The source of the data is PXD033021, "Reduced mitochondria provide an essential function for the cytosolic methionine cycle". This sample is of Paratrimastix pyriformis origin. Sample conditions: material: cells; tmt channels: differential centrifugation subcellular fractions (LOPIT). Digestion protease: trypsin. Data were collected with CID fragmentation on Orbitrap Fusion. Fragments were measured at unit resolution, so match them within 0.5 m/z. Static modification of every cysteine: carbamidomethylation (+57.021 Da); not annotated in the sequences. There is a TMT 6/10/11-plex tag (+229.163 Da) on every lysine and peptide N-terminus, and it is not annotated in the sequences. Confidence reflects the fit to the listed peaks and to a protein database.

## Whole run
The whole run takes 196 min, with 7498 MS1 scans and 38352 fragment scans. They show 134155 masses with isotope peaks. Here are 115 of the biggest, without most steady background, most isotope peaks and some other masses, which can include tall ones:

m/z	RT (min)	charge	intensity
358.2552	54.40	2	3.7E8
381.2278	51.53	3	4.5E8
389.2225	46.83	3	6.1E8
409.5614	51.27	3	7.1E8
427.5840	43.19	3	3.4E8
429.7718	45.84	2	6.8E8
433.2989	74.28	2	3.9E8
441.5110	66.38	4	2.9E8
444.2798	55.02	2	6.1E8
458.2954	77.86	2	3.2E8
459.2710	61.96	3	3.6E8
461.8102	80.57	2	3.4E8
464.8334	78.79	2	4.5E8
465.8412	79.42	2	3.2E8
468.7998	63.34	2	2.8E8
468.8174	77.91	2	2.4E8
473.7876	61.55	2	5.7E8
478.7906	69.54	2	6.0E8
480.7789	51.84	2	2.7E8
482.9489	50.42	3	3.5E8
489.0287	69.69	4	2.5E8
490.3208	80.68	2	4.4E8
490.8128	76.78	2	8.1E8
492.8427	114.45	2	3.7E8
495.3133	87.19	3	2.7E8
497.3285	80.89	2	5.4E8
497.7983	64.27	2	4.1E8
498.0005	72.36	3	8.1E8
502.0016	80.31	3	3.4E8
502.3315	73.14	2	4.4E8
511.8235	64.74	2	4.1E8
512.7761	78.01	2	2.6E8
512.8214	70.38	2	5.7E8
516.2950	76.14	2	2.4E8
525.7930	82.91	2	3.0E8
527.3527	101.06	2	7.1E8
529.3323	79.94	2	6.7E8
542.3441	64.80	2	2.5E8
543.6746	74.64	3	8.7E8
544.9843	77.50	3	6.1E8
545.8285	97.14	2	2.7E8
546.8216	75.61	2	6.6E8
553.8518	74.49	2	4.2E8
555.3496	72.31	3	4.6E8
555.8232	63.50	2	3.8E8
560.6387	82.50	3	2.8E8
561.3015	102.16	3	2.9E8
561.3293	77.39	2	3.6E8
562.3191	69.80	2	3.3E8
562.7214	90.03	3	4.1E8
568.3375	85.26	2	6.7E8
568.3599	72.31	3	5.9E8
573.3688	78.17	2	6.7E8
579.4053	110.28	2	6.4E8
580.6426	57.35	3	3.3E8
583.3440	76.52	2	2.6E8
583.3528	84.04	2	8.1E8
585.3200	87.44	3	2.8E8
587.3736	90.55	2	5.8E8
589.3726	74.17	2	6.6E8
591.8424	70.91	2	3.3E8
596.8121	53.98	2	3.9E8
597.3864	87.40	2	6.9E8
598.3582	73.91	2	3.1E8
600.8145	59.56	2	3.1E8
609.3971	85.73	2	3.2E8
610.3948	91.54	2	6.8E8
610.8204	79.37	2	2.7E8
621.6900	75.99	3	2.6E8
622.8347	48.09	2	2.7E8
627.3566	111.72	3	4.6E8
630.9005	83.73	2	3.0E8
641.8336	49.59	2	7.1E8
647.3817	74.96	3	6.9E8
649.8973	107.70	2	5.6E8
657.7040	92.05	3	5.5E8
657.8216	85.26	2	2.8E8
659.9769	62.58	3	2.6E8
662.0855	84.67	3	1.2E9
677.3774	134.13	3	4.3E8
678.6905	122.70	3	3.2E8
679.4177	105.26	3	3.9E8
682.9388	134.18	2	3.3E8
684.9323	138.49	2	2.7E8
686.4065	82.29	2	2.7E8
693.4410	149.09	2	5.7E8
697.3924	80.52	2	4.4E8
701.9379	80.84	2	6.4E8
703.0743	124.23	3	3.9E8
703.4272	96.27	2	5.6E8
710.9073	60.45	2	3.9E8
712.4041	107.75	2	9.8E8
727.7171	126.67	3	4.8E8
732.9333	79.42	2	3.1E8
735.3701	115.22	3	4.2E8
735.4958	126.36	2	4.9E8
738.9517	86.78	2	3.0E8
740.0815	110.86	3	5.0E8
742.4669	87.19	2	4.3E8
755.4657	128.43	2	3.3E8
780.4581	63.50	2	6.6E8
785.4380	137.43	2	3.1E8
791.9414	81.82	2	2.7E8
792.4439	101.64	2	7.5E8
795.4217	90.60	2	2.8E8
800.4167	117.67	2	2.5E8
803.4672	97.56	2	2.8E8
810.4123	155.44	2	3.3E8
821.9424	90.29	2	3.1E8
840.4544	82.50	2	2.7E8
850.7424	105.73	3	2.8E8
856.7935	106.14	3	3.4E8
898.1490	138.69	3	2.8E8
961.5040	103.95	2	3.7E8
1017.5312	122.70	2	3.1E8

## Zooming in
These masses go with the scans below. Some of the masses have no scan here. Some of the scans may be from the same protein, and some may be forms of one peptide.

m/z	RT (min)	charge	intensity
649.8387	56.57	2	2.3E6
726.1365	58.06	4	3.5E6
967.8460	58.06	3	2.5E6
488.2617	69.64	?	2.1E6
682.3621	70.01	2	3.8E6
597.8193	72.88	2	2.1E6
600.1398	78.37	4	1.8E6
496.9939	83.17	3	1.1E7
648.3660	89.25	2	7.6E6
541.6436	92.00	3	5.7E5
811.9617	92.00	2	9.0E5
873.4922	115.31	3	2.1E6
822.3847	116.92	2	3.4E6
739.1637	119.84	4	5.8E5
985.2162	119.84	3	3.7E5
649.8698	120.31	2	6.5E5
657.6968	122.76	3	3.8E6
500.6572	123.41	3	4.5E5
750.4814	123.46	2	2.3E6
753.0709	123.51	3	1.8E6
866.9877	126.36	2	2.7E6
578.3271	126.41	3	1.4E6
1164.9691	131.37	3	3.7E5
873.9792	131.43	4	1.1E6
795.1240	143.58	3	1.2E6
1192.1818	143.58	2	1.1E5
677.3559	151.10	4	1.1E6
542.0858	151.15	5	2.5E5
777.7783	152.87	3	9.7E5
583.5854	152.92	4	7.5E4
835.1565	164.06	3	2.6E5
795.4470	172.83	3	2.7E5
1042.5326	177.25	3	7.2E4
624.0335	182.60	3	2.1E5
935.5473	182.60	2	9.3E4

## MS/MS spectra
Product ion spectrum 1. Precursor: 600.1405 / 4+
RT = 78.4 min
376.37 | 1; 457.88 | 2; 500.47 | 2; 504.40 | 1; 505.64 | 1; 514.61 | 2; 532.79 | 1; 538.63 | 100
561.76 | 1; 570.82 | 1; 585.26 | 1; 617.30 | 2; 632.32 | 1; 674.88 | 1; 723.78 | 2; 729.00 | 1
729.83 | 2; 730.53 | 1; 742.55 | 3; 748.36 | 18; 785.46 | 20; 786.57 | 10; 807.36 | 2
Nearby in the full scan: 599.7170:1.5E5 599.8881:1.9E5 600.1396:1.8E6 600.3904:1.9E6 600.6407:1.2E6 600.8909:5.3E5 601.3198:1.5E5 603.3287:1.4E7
Shortlist:
1. KQQALLKDPALQK (confident, 99%)
Peaks accounted for:
* 538.63 = b8+++
* 785.46 = y5+
* 786.57 = y5+ M+1
* 742.55 = y9++
* 807.36 = b8++
* 514.61 = b5++

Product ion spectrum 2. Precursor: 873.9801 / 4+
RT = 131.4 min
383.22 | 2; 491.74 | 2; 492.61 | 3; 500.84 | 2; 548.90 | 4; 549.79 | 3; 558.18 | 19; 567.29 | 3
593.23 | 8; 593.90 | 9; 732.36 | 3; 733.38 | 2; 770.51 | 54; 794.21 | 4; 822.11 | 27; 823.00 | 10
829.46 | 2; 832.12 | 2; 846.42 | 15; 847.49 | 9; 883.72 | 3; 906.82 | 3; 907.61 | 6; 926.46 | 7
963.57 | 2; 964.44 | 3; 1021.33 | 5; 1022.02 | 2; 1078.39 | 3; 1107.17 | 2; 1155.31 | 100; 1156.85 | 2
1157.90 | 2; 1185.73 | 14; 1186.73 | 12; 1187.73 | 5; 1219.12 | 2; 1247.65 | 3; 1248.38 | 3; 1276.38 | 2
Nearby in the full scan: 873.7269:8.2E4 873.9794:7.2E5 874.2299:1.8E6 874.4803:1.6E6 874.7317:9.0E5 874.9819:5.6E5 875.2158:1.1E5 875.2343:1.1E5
Shortlist:
1. IFLENPGGGAPGLDLAVPAGGPAPSPQGGQLRPR (fairly confident, 90%)
Peaks accounted for:
* 770.51 = y24+++
* 822.11 = y17++
* 558.18 = b9++
* 846.42 = b5+
* 1185.73 = b10+
* 1186.73 = b10+ M+1
* 847.49 = b5+ M+1
* 1021.33 = y21++
* 732.36 = b4+
* 963.57 = y20++
* 829.46 = b5-NH3+

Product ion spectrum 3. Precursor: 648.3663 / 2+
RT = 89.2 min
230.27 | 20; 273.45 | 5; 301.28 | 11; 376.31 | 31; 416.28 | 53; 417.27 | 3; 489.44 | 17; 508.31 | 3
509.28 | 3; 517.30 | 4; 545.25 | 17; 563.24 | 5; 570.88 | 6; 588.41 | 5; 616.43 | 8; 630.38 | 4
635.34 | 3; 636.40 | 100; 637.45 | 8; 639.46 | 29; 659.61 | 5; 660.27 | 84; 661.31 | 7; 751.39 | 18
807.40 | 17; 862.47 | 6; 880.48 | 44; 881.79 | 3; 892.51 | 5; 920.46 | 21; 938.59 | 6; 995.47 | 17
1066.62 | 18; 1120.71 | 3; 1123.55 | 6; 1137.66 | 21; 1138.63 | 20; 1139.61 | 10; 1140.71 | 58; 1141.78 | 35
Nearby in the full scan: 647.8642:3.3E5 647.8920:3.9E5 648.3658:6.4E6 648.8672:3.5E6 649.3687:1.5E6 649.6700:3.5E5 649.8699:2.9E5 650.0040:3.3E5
Shortlist:
1. ADEDFLK (confident, 99%)
Peaks accounted for:
* 636.40 = y3+
* 660.27 = b4+
* 416.28 = b2+
* 880.48 = y5+
* 376.31 = y1+
* 639.46 = precursor-H2O++
* 920.46 = b6+
* 751.39 = y4+
* 807.40 = b5+
* 545.25 = b3+
* 995.47 = y6+
* 489.44 = y2+
* 301.28 = b1+
* 637.45 = y3+ M+1
* 661.31 = b4+ M+1
* 862.47 = y5-H2O+
* 892.51 = a6+
* 517.30 = a3+
* 417.27 = b2+ M+1

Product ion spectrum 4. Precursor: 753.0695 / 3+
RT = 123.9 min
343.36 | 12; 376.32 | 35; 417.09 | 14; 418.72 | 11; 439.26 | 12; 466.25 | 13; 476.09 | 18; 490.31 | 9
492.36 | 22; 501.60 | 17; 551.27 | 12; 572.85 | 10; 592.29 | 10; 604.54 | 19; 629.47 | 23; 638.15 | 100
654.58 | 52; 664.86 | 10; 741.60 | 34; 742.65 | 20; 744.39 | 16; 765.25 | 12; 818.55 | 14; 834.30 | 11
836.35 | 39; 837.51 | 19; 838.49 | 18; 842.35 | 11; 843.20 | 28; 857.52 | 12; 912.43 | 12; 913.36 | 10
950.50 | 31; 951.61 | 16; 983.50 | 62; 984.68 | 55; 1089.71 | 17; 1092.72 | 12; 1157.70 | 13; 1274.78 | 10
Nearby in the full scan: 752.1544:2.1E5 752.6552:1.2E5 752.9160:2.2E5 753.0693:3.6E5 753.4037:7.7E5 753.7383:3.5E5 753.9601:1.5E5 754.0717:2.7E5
Shortlist:
1. EAAYTFAPQVNPFSEK (confident, 99%)
Peaks accounted for:
* 638.15 = y9++
* 983.50 = b7+
* 654.58 = b10++
* 836.35 = y5+
* 376.32 = y1+
* 950.50 = y6+
* 837.51 = y5+ M+1
* 476.09 = y6++
* 951.61 = y6+ M+1
* 818.55 = y5-H2O+
* 765.25 = b5+
* 912.43 = b6+
* 418.72 = y5++
* 592.29 = y3+
* 1274.78 = y9+

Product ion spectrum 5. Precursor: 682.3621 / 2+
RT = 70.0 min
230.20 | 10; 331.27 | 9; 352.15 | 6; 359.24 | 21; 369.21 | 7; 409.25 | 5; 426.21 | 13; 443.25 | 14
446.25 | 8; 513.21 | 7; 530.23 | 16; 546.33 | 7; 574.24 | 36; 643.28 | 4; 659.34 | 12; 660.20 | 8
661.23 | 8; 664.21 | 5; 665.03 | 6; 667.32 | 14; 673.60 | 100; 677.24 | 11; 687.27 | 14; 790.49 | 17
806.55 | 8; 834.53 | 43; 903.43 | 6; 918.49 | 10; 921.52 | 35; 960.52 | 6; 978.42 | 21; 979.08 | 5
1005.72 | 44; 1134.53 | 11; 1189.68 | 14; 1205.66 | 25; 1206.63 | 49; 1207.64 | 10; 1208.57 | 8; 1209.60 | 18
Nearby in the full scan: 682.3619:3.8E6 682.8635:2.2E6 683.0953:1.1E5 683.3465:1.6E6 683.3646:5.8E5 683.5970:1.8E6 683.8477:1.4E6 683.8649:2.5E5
Shortlist:
1. ESQLFSGPNR (confident, 99%)
Peaks accounted for:
* 673.60 = precursor-H2O++
* 1005.72 = y9+
* 834.53 = b5+
* 574.24 = b3+
* 921.52 = b6+
* 359.24 = b1+
* 978.42 = b7+
* 790.49 = y7+
* 530.23 = y5+
* 687.27 = b4+
* 1189.68 = b9+
* 443.25 = y4+
* 426.21 = y4-NH3+
* 659.34 = a4+ or y6-H2O+
* 677.24 = y6+
* 918.49 = y8+
* 331.27 = a1+
* 446.25 = b2+
* 806.55 = a5+
* 513.21 = y5-NH3+
* 369.21 = y3-NH3+
* 546.33 = a3+
* 903.43 = b6-H2O+
* 960.52 = b7-H2O+

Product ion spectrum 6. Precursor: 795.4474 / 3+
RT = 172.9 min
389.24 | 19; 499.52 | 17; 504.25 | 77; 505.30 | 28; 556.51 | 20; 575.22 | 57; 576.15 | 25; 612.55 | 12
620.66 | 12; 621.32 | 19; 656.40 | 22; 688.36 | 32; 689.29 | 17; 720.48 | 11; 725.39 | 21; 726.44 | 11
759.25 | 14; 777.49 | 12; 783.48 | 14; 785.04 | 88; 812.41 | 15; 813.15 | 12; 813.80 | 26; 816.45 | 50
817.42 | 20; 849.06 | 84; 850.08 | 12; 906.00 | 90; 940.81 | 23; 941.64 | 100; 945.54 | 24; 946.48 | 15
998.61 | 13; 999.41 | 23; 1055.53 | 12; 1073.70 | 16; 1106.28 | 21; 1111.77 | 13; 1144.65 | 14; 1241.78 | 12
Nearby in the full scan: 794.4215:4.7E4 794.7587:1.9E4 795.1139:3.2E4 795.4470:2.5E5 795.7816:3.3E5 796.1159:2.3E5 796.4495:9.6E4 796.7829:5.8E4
Shortlist:
1. LVGLLSEGLEAQEGALADLTR (confident, 99%)
Peaks accounted for:
* 941.64 = b7+
* 906.00 = b16++
* 785.04 = b13++
* 849.06 = b15++
* 504.25 = y4+
* 575.22 = y5+
* 816.45 = y8+
* 688.36 = y6+
* 505.30 = y4+ M+1
* 813.80 = b14++
* 576.15 = y5+ M+1
* 945.54 = y9+
* 656.40 = b11++
* 725.39 = b5+
* 817.42 = y8+ M+1
* 556.51 = b9++
* 389.24 = y3+
* 621.32 = b10++
* 689.29 = y6+ M+1
* 499.52 = b3+
* 1073.70 = y10+
* 812.41 = b6+
* 946.48 = y9+ M+1
* 759.25 = y7+
* 1144.65 = y11+
* 1111.77 = b9+
* 998.61 = b8+ or b18++
* 1055.53 = b19++ or y10-H2O+
* 612.55 = b4+
* 726.44 = b5+ M+1
* 720.48 = b12++

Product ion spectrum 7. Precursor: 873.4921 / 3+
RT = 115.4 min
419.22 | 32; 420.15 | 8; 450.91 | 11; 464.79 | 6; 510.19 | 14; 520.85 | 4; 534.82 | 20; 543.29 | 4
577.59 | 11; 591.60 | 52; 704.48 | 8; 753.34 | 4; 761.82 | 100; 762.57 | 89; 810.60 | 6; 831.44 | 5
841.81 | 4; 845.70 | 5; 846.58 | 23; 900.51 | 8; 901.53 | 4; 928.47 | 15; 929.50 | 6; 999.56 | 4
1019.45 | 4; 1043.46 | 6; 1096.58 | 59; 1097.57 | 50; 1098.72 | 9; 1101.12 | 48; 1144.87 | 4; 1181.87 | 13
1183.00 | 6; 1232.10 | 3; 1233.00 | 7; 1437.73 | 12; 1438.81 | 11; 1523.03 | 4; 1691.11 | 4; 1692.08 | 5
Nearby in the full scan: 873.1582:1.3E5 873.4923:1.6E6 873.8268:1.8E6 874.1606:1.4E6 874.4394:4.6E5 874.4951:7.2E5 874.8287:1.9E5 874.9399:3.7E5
Shortlist:
1. TLVKPALPEDPAPPAEDPFR (confident, 99%)
Peaks accounted for:
* 761.82 = b10++
* 1096.58 = y10+
* 591.60 = b7++
* 1097.57 = y10+ M+1
* 419.22 = y3+
* 534.82 = b6++
* 928.47 = y8+
* 1181.87 = b7+
* 1437.73 = y13+
* 450.91 = b4++
* 1438.81 = y13+ M+1
* 900.51 = b4+
* 704.48 = b9++
* 420.15 = y3+ M+1
* 1183.00 = b7+ M+1
* 1043.46 = b16++
* 810.60 = b11++
* 464.79 = y8++
* 929.50 = y8+ M+1
* 1692.08 = b12+ M+1
* 831.44 = y7+
* 543.29 = b3+
* 1523.03 = b10+
* 901.53 = b4+ M+1
* 999.56 = y9+
* 1691.11 = b12+
* 1144.87 = y19++

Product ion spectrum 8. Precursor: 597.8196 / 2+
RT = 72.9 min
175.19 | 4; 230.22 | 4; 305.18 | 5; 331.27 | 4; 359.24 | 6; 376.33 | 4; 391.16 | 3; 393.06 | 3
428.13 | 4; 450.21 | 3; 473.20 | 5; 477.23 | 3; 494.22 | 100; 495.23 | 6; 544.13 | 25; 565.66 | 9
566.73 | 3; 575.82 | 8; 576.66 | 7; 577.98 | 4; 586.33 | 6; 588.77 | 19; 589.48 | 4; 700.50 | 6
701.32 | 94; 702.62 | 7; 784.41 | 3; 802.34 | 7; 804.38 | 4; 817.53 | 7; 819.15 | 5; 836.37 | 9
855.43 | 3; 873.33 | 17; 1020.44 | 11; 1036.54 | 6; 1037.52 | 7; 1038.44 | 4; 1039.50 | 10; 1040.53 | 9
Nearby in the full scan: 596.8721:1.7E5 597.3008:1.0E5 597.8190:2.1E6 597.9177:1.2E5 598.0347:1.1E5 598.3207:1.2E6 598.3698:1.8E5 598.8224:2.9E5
Shortlist:
1. ENIDTAFR (confident, 99%)
Peaks accounted for:
* 494.22 = y4+
* 701.32 = b4+
* 588.77 = precursor-H2O++
* 873.33 = b6+
* 1020.44 = b7+
* 836.37 = y7+
* 802.34 = b5+
* 586.33 = b3+
* 359.24 = b1+
* 495.23 = y4+ M+1
* 473.20 = b2+
* 331.27 = a1+
* 175.19 = y1+
* 784.41 = b5-H2O+
* 393.06 = y3+
* 477.23 = y4-NH3+
* 855.43 = b6-H2O+

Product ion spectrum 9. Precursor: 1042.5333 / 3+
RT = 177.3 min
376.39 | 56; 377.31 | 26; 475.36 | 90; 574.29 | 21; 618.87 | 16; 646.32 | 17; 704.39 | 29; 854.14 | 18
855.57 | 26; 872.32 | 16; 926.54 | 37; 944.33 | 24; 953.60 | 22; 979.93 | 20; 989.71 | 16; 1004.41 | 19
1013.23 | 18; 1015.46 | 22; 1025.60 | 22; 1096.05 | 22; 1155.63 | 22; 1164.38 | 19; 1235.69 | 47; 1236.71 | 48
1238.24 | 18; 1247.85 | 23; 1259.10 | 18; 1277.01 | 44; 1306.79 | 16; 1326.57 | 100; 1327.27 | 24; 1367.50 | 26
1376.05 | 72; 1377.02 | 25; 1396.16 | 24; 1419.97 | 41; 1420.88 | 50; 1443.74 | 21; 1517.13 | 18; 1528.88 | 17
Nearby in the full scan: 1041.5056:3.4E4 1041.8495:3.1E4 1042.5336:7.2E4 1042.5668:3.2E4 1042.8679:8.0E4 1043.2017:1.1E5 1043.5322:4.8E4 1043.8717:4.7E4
Shortlist:
1. FDVIGLDFVAIEDEDEADEEAVVK (fairly confident, 90%)
Peaks accounted for:
* 1326.57 = b22++
* 475.36 = y2+
* 1376.05 = b23++
* 376.39 = y1+
* 1235.69 = b9+
* 1277.01 = b21++
* 1419.97 = b11+
* 704.39 = b4+
* 574.29 = y3+
* 854.14 = y13++
* 1306.79 = b10+
* 989.71 = b7+

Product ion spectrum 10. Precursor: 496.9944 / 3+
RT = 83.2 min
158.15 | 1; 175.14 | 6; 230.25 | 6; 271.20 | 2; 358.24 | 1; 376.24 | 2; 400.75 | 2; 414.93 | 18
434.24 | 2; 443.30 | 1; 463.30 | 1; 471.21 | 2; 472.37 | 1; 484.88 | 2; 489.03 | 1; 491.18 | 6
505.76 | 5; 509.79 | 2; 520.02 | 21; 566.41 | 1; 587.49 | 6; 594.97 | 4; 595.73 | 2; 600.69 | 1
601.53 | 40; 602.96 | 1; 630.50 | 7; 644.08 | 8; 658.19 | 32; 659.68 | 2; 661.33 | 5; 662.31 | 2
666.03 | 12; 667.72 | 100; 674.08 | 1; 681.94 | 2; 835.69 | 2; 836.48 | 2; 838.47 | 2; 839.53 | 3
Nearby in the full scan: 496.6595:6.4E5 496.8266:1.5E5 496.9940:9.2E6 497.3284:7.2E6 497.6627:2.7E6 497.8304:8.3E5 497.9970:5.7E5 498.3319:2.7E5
Shortlist:
1. AGLKPIYLR (confident, 99%)
Peaks accounted for:
* 601.53 = b7++
* 658.19 = b8++
* 520.02 = b6++
* 414.93 = b4++
* 491.18 = precursor-H2O+++
* 175.14 = y1+
* 661.33 = y5+
* 594.97 = y8++
* 509.79 = y6++
* 662.31 = y5+ M+1

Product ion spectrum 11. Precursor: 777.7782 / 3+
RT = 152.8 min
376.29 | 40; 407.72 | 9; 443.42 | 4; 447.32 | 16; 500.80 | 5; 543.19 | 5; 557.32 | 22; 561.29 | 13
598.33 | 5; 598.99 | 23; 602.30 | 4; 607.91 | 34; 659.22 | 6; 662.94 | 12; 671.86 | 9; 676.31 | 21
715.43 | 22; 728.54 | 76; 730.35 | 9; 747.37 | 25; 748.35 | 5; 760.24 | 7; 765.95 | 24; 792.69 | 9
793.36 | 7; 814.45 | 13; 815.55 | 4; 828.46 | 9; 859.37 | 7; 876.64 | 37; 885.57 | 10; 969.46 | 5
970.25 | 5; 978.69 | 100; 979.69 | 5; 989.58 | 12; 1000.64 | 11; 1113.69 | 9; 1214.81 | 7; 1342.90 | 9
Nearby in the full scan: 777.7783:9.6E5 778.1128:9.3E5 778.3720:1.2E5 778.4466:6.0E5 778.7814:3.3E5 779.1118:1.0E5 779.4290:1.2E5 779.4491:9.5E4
Shortlist:
1. LSTAIVADLTQLEADNAK (confident, 99%)
Peaks accounted for:
* 978.69 = b17++
* 728.54 = b12++
* 376.29 = y1+
* 876.64 = y6+
* 607.91 = b10++
* 747.37 = y5+
* 598.99 = b10-H2O++
* 557.32 = b9++
* 715.43 = b5+
* 676.31 = y4+
* 447.32 = y2+
* 561.29 = y3+
* 814.45 = b6+
* 989.58 = y7+
* 662.94 = b11-H2O++
* 1000.64 = b8+
* 885.57 = b7+
* 828.46 = b14++
* 1113.69 = b9+
* 1342.90 = b11+
* 671.86 = b11++
* 730.35 = y5-NH3+
* 1214.81 = b10+
* 859.37 = y6-NH3+
* 500.80 = b8++
* 748.35 = y5+ M+1
* 969.46 = b17-H2O++
* 815.55 = b6+ M+1
* 602.30 = b4+
* 443.42 = b7++

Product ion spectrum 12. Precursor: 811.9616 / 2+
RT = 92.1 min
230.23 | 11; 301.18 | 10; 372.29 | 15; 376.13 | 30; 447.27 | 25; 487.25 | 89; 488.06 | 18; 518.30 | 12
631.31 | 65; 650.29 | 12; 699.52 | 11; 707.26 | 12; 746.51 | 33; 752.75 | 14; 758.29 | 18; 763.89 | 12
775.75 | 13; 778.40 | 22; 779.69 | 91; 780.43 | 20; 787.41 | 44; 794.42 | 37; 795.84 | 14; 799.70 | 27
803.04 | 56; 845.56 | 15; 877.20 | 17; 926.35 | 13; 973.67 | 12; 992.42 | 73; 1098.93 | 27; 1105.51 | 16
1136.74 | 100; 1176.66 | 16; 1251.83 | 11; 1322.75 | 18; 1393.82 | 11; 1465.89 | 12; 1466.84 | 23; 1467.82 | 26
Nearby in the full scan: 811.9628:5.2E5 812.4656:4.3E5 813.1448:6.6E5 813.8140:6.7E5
Shortlist:
1. AADYQVDLAAK (confident, 99%)
Peaks accounted for:
* 1136.74 = y8+
* 487.25 = b3+
* 992.42 = b7+
* 631.31 = y4+
* 803.04 = precursor-H2O++
* 746.51 = y5+
* 376.13 = y1+
* 447.27 = y2+
* 778.40 = b5+
* 1322.75 = y10+
* 488.06 = b3+ M+1
* 1105.51 = b8+
* 1176.66 = b9+
* 845.56 = y6+
* 372.29 = b2+
* 650.29 = b4+
* 973.67 = y7+
* 518.30 = y3+
* 1251.83 = y9+
* 301.18 = b1+

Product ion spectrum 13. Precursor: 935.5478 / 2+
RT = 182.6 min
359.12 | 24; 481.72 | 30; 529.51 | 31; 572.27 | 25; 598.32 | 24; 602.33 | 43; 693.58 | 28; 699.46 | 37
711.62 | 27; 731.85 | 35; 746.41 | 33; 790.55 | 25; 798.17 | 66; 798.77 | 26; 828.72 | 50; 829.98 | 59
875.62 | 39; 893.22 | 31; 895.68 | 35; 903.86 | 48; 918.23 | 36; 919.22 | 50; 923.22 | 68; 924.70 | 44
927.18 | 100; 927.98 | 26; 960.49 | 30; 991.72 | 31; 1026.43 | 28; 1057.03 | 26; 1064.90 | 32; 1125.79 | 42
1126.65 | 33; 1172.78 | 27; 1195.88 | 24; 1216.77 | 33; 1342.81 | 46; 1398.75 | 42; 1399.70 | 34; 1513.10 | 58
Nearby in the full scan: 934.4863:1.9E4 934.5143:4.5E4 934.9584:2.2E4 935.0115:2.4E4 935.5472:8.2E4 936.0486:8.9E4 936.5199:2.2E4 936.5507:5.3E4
Shortlist:
1. ELGGLEVVVSLLEGAR (confident, 99%)
Peaks accounted for:
* 828.72 = b6+
* 1125.79 = b9+
* 1398.75 = y14+
* 699.46 = b5+
* 1399.70 = y14+ M+1
* 1126.65 = b9+ M+1
* 529.51 = b3+
* 1026.43 = b8+
* 359.12 = b1+

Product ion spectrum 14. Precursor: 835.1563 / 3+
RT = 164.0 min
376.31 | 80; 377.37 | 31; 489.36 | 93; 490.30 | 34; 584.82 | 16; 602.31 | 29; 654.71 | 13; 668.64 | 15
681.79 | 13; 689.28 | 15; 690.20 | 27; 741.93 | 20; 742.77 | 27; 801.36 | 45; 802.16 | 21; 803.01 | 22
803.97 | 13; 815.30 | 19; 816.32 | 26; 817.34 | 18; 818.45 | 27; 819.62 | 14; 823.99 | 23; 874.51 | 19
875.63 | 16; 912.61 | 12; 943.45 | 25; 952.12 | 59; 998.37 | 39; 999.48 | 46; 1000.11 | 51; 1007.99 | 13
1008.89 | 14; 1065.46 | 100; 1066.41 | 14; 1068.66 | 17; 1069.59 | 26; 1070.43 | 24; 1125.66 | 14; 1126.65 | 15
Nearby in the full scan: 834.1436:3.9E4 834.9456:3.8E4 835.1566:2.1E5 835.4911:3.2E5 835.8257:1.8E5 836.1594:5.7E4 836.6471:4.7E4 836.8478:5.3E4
Shortlist:
1. GLQCIPVAGPIFFGQSLIK (confident, 99%)
Peaks accounted for:
* 489.36 = y2+
* 376.31 = y1+
* 801.36 = b5+
* 490.30 = y2+ M+1
* 602.31 = y3+
* 690.20 = y10++
* 802.16 = b5+ M+1
* 741.93 = b12++
* 815.30 = b13++
* 874.51 = y6+
* 1068.66 = b8+
* 584.82 = y8++
* 668.64 = b11++
* 689.28 = y4+
* 1125.66 = b9+
* 1007.99 = b17++

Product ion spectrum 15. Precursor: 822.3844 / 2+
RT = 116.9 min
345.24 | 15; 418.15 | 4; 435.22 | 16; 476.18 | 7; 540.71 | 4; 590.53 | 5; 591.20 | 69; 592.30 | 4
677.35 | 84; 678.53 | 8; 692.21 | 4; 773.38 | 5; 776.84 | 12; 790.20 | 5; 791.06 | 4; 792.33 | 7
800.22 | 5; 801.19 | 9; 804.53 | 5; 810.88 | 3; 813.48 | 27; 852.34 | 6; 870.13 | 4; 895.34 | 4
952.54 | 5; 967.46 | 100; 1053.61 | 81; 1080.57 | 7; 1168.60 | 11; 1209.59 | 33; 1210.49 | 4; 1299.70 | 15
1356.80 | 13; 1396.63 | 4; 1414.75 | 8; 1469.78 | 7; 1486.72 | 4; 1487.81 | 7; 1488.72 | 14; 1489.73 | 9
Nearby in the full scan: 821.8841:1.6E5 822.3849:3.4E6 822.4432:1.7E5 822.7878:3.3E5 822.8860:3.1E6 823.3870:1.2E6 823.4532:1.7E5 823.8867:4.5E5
Shortlist:
1. DMDTCDLEFLR (confident, 99%)
Peaks accounted for:
* 967.46 = b6+
* 677.35 = y5+
* 1053.61 = y8+
* 591.20 = b3+
* 1209.59 = b8+
* 813.48 = precursor-H2O++
* 435.22 = y3+
* 345.24 = b1+
* 1299.70 = y10+
* 1356.80 = b9+
* 1168.60 = y9+
* 678.53 = y5+ M+1
* 792.33 = y6+
* 1080.57 = b7+
* 1469.78 = b10+
* 476.18 = b2+
* 852.34 = b5+
* 952.54 = y7+
* 692.21 = b4+
* 592.30 = b3+ M+1
* 1210.49 = b8+ M+1

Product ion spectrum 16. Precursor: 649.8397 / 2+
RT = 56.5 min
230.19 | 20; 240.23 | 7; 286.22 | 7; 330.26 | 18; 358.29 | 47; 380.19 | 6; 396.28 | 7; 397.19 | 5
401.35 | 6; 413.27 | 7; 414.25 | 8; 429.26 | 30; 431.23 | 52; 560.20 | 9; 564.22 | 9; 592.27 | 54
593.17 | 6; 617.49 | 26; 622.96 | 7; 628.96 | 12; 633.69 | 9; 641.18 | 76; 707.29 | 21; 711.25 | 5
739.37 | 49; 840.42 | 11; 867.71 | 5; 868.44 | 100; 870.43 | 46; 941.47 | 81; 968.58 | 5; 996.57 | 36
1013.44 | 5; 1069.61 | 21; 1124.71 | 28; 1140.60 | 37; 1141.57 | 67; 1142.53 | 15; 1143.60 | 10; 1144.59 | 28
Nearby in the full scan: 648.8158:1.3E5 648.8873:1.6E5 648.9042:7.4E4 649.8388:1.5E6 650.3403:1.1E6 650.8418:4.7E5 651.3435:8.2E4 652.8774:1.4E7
Shortlist:
1. QAYFEQQR (confident, 99%)
Peaks accounted for:
* 868.44 = b5+
* 941.47 = y7+
* 641.18 = precursor-H2O++
* 592.27 = b3+
* 431.23 = y3+
* 739.37 = b4+
* 358.29 = b1+
* 870.43 = y6+
* 996.57 = b6+
* 429.26 = b2+
* 1124.71 = b7+
* 707.29 = y5+
* 330.26 = a1+
* 840.42 = a5+
* 560.20 = y4+
* 564.22 = a3+
* 414.25 = y3-NH3+
* 413.27 = y3-H2O+
* 286.22 = y2-NH3+
* 593.17 = b3+ M+1
* 401.35 = a2+
* 968.58 = a6+

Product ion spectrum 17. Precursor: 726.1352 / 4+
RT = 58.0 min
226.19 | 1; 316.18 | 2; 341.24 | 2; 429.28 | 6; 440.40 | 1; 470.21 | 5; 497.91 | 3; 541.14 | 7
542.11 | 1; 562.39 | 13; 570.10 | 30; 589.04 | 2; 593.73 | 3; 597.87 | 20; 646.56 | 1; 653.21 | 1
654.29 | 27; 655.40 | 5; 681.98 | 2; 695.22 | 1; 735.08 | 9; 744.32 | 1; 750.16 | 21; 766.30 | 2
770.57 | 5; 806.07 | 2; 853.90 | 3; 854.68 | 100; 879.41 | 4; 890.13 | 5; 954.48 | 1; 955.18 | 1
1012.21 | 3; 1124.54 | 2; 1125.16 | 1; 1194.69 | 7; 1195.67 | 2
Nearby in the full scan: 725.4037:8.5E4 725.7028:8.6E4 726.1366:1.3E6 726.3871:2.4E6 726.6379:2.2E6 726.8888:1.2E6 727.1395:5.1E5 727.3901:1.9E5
Shortlist:
1. AQPQPQDEAPAAPAQEQTGKPQR (fairly confident, 90%)
Peaks accounted for:
* 854.68 = y14++
* 570.10 = y14+++
* 654.29 = b4+
* 750.16 = y19+++
* 597.87 = b9++
* 562.39 = b8++
* 735.08 = y11++
* 1194.69 = b9+
* 429.28 = b2+
* 655.40 = b4+ M+1
* 890.13 = y15++
* 770.57 = y12++
* 879.41 = b6+
* 1012.21 = y17++
* 593.73 = y15+++
* 497.91 = b7++
* 806.07 = y13++
* 1195.67 = b9+ M+1
* 1124.54 = y19++

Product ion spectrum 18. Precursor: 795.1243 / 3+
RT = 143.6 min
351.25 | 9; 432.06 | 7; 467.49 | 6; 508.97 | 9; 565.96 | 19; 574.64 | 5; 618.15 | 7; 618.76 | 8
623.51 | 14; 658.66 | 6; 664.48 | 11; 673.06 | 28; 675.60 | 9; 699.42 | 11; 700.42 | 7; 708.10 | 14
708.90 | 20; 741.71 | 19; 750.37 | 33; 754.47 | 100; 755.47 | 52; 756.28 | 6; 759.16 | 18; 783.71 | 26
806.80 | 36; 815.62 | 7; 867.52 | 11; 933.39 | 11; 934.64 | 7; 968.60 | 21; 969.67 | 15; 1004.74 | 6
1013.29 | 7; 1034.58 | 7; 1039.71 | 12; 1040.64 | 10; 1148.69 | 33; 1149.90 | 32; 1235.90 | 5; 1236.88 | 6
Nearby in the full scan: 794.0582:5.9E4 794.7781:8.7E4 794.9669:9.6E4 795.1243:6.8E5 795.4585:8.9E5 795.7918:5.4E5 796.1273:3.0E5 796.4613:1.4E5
Shortlist:
1. LIDQYATNPVATLPQVALAR (fairly confident, 90%)
Peaks accounted for:
* 754.47 = y7+
* 755.47 = y7+ M+1
* 806.80 = b13-H2O++
* 1148.69 = b8+
* 750.37 = b12-H2O++
* 673.06 = b10++
* 968.60 = y9+
* 759.16 = b12++
* 969.67 = y9+ M+1
* 623.51 = b9++
* 1039.71 = y10+
* 867.52 = y8+
* 933.39 = b6+
* 699.42 = b4+
* 1040.64 = y10+ M+1
* 675.60 = y13++
* 618.76 = y12++
* 1034.58 = b7+
* 815.62 = b13++
* 1013.29 = b17++
* 1235.90 = y12+

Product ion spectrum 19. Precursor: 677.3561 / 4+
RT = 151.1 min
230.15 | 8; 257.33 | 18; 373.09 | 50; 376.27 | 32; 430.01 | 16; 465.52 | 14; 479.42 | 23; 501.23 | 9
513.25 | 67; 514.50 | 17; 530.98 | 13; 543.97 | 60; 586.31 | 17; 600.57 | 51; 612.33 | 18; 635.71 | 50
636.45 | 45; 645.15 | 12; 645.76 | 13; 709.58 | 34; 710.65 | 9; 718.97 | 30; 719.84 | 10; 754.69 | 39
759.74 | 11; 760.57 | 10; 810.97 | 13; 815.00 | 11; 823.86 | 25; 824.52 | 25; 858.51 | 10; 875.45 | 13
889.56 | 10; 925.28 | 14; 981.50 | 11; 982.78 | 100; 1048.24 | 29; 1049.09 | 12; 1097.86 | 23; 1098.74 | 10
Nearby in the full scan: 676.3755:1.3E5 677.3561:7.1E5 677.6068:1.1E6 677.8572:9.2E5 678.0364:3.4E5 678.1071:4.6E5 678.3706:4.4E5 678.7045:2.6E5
Shortlist:
1. RDEDLVELAFTQMADMVHK (confident, 99%)
Peaks accounted for:
* 982.78 = b15++
* 513.25 = y2+
* 543.97 = b7++
* 600.57 = b8++
* 373.09 = b4++
* 635.71 = b9++
* 754.69 = y11++
* 709.58 = b10++
* 376.27 = y1+
* 718.97 = y10++
* 1048.24 = b16++
* 823.86 = b12++
* 479.42 = b6++
* 1097.86 = b17++
* 612.33 = y3+
* 257.33 = y2++
* 430.01 = b5++ or y5++
* 925.28 = y14++ or b14++
* 465.52 = y6++
* 530.98 = y7++
* 645.76 = y9++
* 810.97 = y12++
* 875.45 = y13++
* 981.50 = y15++
* 815.00 = b12-H2O++
* 759.74 = b11++
* 889.56 = b13++
* 858.51 = y5+ or b5+
* 501.23 = b2+

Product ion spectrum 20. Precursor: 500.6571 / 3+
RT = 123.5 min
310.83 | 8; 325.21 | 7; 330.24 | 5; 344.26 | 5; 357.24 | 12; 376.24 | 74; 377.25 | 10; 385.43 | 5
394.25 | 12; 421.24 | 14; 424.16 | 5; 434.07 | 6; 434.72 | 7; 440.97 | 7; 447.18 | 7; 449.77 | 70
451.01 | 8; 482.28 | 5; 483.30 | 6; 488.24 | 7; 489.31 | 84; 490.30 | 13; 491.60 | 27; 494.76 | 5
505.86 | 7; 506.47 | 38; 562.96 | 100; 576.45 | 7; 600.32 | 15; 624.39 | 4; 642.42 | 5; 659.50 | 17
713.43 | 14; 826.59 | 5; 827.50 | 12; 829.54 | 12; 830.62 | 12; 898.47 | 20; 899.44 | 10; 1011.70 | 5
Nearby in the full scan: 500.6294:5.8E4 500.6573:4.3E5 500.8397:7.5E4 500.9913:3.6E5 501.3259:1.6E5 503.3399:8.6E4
Shortlist:
1. ELGALQGLIK (confident, 99%)
Peaks accounted for:
* 562.96 = b9++
* 489.31 = y2+
* 376.24 = y1+
* 449.77 = b7++
* 506.47 = b8++
* 898.47 = b7+
* 659.50 = y4+
* 600.32 = b4+
* 421.24 = b6++
* 713.43 = b5+
* 490.30 = y2+ M+1
* 357.24 = b5++
* 394.25 = y5++
* 899.44 = b7+ M+1
* 377.25 = y1+ M+1
* 330.24 = y4++
* 642.42 = y4-NH3+
* 494.76 = precursor-H2O+++

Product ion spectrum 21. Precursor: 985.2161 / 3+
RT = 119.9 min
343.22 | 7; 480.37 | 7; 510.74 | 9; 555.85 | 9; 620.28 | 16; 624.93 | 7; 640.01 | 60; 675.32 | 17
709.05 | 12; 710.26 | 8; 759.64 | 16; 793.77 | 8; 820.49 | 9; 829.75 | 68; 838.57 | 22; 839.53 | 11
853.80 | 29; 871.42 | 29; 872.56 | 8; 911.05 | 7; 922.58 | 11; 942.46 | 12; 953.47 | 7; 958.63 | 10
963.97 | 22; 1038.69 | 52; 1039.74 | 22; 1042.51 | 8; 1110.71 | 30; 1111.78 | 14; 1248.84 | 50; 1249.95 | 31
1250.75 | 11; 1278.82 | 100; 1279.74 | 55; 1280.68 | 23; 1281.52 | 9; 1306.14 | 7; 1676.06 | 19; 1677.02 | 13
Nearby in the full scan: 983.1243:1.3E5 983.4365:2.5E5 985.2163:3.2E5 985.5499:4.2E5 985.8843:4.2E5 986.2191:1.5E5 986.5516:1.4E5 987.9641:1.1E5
Shortlist:
1. APQLAQSLPLPATSAPAPAAPSATATPAR (fairly confident, 90%)
Peaks accounted for:
* 1278.82 = y27++ or y14+
* 829.75 = b15-H2O++
* 640.01 = y14++
* 1038.69 = b8+
* 1248.84 = b10+
* 1249.95 = b10+ M+1
* 1110.71 = y12+
* 853.80 = y19++
* 871.42 = y9+
* 1039.74 = b8+ M+1
* 838.57 = b6+
* 1676.06 = b15+
* 675.32 = y15++
* 759.64 = b13++
* 1111.78 = y12+ M+1
* 1677.02 = b15+ M+1
* 709.05 = b12++
* 942.46 = y10+
* 922.58 = b17++
* 839.53 = b6+ M+1
* 958.63 = y21++
* 555.85 = y12++
* 820.49 = b6-H2O+
* 872.56 = y9+ M+1
* 1042.51 = b20++
* 343.22 = y3+
* 1306.14 = b26++
* 624.93 = b10++

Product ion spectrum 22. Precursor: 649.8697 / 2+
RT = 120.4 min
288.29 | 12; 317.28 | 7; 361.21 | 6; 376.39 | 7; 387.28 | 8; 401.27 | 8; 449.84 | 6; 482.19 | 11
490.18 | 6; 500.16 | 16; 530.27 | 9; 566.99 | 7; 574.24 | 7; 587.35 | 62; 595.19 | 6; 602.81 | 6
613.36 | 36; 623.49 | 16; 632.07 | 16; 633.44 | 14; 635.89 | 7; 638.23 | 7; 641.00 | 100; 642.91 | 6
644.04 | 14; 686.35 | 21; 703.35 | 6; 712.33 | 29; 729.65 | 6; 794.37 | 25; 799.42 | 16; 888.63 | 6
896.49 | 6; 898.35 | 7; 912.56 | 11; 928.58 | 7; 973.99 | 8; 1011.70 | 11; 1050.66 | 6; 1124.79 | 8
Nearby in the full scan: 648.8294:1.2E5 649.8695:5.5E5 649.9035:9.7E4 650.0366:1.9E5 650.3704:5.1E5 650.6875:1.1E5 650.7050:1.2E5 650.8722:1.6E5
Shortlist: no reliable match

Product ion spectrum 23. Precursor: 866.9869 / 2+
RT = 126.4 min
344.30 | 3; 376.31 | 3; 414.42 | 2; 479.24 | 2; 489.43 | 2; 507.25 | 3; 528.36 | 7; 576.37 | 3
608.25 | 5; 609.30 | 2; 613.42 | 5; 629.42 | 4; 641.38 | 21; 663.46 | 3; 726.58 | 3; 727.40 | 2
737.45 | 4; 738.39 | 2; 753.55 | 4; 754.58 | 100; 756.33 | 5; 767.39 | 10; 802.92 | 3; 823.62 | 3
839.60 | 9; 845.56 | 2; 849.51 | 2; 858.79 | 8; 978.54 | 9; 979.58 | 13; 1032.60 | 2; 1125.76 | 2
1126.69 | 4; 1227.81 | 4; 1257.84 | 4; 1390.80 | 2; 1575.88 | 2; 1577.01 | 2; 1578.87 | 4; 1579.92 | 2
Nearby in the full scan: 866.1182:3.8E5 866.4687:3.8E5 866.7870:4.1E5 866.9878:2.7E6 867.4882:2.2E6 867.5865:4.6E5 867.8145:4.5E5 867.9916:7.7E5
Shortlist:
1. NYTFPSFASLK (confident, 99%)
Peaks accounted for:
* 978.54 = y7+
* 608.25 = b3+
* 629.42 = y4-H2O+
* 737.45 = b4-H2O+
* 376.31 = y1+
* 507.25 = b2+
* 576.37 = y3+
* 344.30 = b1+
* 609.30 = b3+ M+1
* 1125.76 = y8+
* 489.43 = y2+
* 479.24 = a2+

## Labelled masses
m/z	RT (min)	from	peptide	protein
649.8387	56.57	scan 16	QAYFEQQR	Uncharacterized protein (A0ABQ8U8M4)
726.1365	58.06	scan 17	AQPQPQDEAPAAPAQEQTGKPQR	RNA cytidine acetyltransferase (A0ABQ8UV75)
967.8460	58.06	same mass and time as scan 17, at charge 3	AQPQPQDEAPAAPAQEQTGKPQR	RNA cytidine acetyltransferase (A0ABQ8UV75)
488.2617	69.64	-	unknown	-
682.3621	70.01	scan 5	ESQLFSGPNR	Uncharacterized protein (A0ABQ8U8M4)
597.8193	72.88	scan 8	ENIDTAFR	Cleavage and polyadenylation specificity factor CPSF30 (A0ABQ8UQ62)
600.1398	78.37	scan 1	KQQALLKDPALQK	RNA cytidine acetyltransferase (A0ABQ8UV75)
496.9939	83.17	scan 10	AGLKPIYLR	RNA cytidine acetyltransferase (A0ABQ8UV75)
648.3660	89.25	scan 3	ADEDFLK	X-ray repair cross-complementing protein 5 (A0ABQ8UHH6)
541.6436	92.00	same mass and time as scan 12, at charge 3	AADYQVDLAAK	Nitroreductase family protein (A0ABQ8UFY8)
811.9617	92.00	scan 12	AADYQVDLAAK	Nitroreductase family protein (A0ABQ8UFY8)
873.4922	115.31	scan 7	TLVKPALPEDPAPPAEDPFR	ALG-2 interacting protein X (A0ABQ8UGS3)
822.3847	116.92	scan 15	DMDTCDLEFLR	X-ray repair cross-complementing protein 5 (A0ABQ8UHH6)
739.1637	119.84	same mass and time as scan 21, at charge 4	APQLAQSLPLPATSAPAPAAPSATATPAR	Vacuolar protein 8 (A0ABQ8UMI9)
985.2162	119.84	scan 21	APQLAQSLPLPATSAPAPAAPSATATPAR	Vacuolar protein 8 (A0ABQ8UMI9)
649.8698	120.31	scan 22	unknown	-
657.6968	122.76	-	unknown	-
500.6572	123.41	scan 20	ELGALQGLIK	Vacuolar protein 8 (A0ABQ8UMI9)
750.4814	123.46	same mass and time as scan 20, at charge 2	ELGALQGLIK	Vacuolar protein 8 (A0ABQ8UMI9)
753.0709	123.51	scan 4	EAAYTFAPQVNPFSEK	Uncharacterized protein (A0ABQ8U8M4)
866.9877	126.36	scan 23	NYTFPSFASLK	X-ray repair cross-complementing protein 5 (A0ABQ8UHH6)
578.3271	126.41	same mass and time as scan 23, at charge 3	NYTFPSFASLK	X-ray repair cross-complementing protein 5 (A0ABQ8UHH6)
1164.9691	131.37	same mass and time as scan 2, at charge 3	IFLENPGGGAPGLDLAVPAGGPAPSPQGGQLRPR	Uncharacterized protein (A0ABQ8U8M4)
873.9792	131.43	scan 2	IFLENPGGGAPGLDLAVPAGGPAPSPQGGQLRPR	Uncharacterized protein (A0ABQ8U8M4)
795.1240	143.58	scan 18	LIDQYATNPVATLPQVALAR	Cleavage and polyadenylation specificity factor CPSF30 (A0ABQ8UQ62)
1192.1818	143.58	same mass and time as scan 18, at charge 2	LIDQYATNPVATLPQVALAR	Cleavage and polyadenylation specificity factor CPSF30 (A0ABQ8UQ62)
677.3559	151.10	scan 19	RDEDLVELAFTQMADMVHK	X-ray repair cross-complementing protein 5 (A0ABQ8UHH6)
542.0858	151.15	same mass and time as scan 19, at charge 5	RDEDLVELAFTQMADMVHK	X-ray repair cross-complementing protein 5 (A0ABQ8UHH6)
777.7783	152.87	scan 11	LSTAIVADLTQLEADNAK	ALG-2 interacting protein X (A0ABQ8UGS3)
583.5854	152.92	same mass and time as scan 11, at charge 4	LSTAIVADLTQLEADNAK	ALG-2 interacting protein X (A0ABQ8UGS3)
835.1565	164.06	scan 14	GLQCIPVAGPIFFGQSLIK	Nitroreductase family protein (A0ABQ8UFY8)
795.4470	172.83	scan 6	LVGLLSEGLEAQEGALADLTR	Cyclin-dependent kinase inhibitor 2B-related protein (A0ABQ8UI50)
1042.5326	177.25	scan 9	FDVIGLDFVAIEDEDEADEEAVVK	X-ray repair cross-complementing protein 5 (A0ABQ8UHH6)
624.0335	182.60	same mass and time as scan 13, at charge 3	ELGGLEVVVSLLEGAR	Vacuolar protein 8 (A0ABQ8UMI9)
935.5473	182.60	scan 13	ELGGLEVVVSLLEGAR	Vacuolar protein 8 (A0ABQ8UMI9)

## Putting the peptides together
- Scans 1, 10 and 17: 3 peptides of RNA cytidine acetyltransferase (PAPYR_795, A0ABQ8UV75). These scans cover residues 92-100, 334-346 and 405-427 of its 445 residues.
- Scans 2, 4, 5 and 16: 4 peptides of Uncharacterized protein (PAPYR_11747, A0ABQ8U8M4). These scans cover residues 206-221, 225-234, 240-247 and 451-484 of its 597 residues.
- Scans 3, 9, 15, 19 and 23: 5 peptides of X-ray repair cross-complementing protein 5 (PAPYR_6894, A0ABQ8UHH6). These scans cover residues 78-88, 156-179, 433-439, 572-582 and 862-880 of its 1000 residues.
- Scans 7 and 11: 2 peptides of ALG-2 interacting protein X (PAPYR_5852, A0ABQ8UGS3). These scans cover residues 298-315 and 336-355 of its 816 residues.
- Scans 8 and 18: 2 peptides of Cleavage and polyadenylation specificity factor CPSF30 (PAPYR_2349, A0ABQ8UQ62). These scans cover residues 7-14 and 129-148 of its 433 residues.
- Scans 12 and 14: 2 peptides of Nitroreductase family protein (PAPYR_7250, A0ABQ8UFY8). These scans cover residues 128-146 and 172-182 of its 186 residues.
- Scans 13, 20 and 21: 3 peptides of Vacuolar protein 8 (PAPYR_4553, A0ABQ8UMI9). These scans cover residues 352-361, 578-593 and 912-940 of its 940 residues.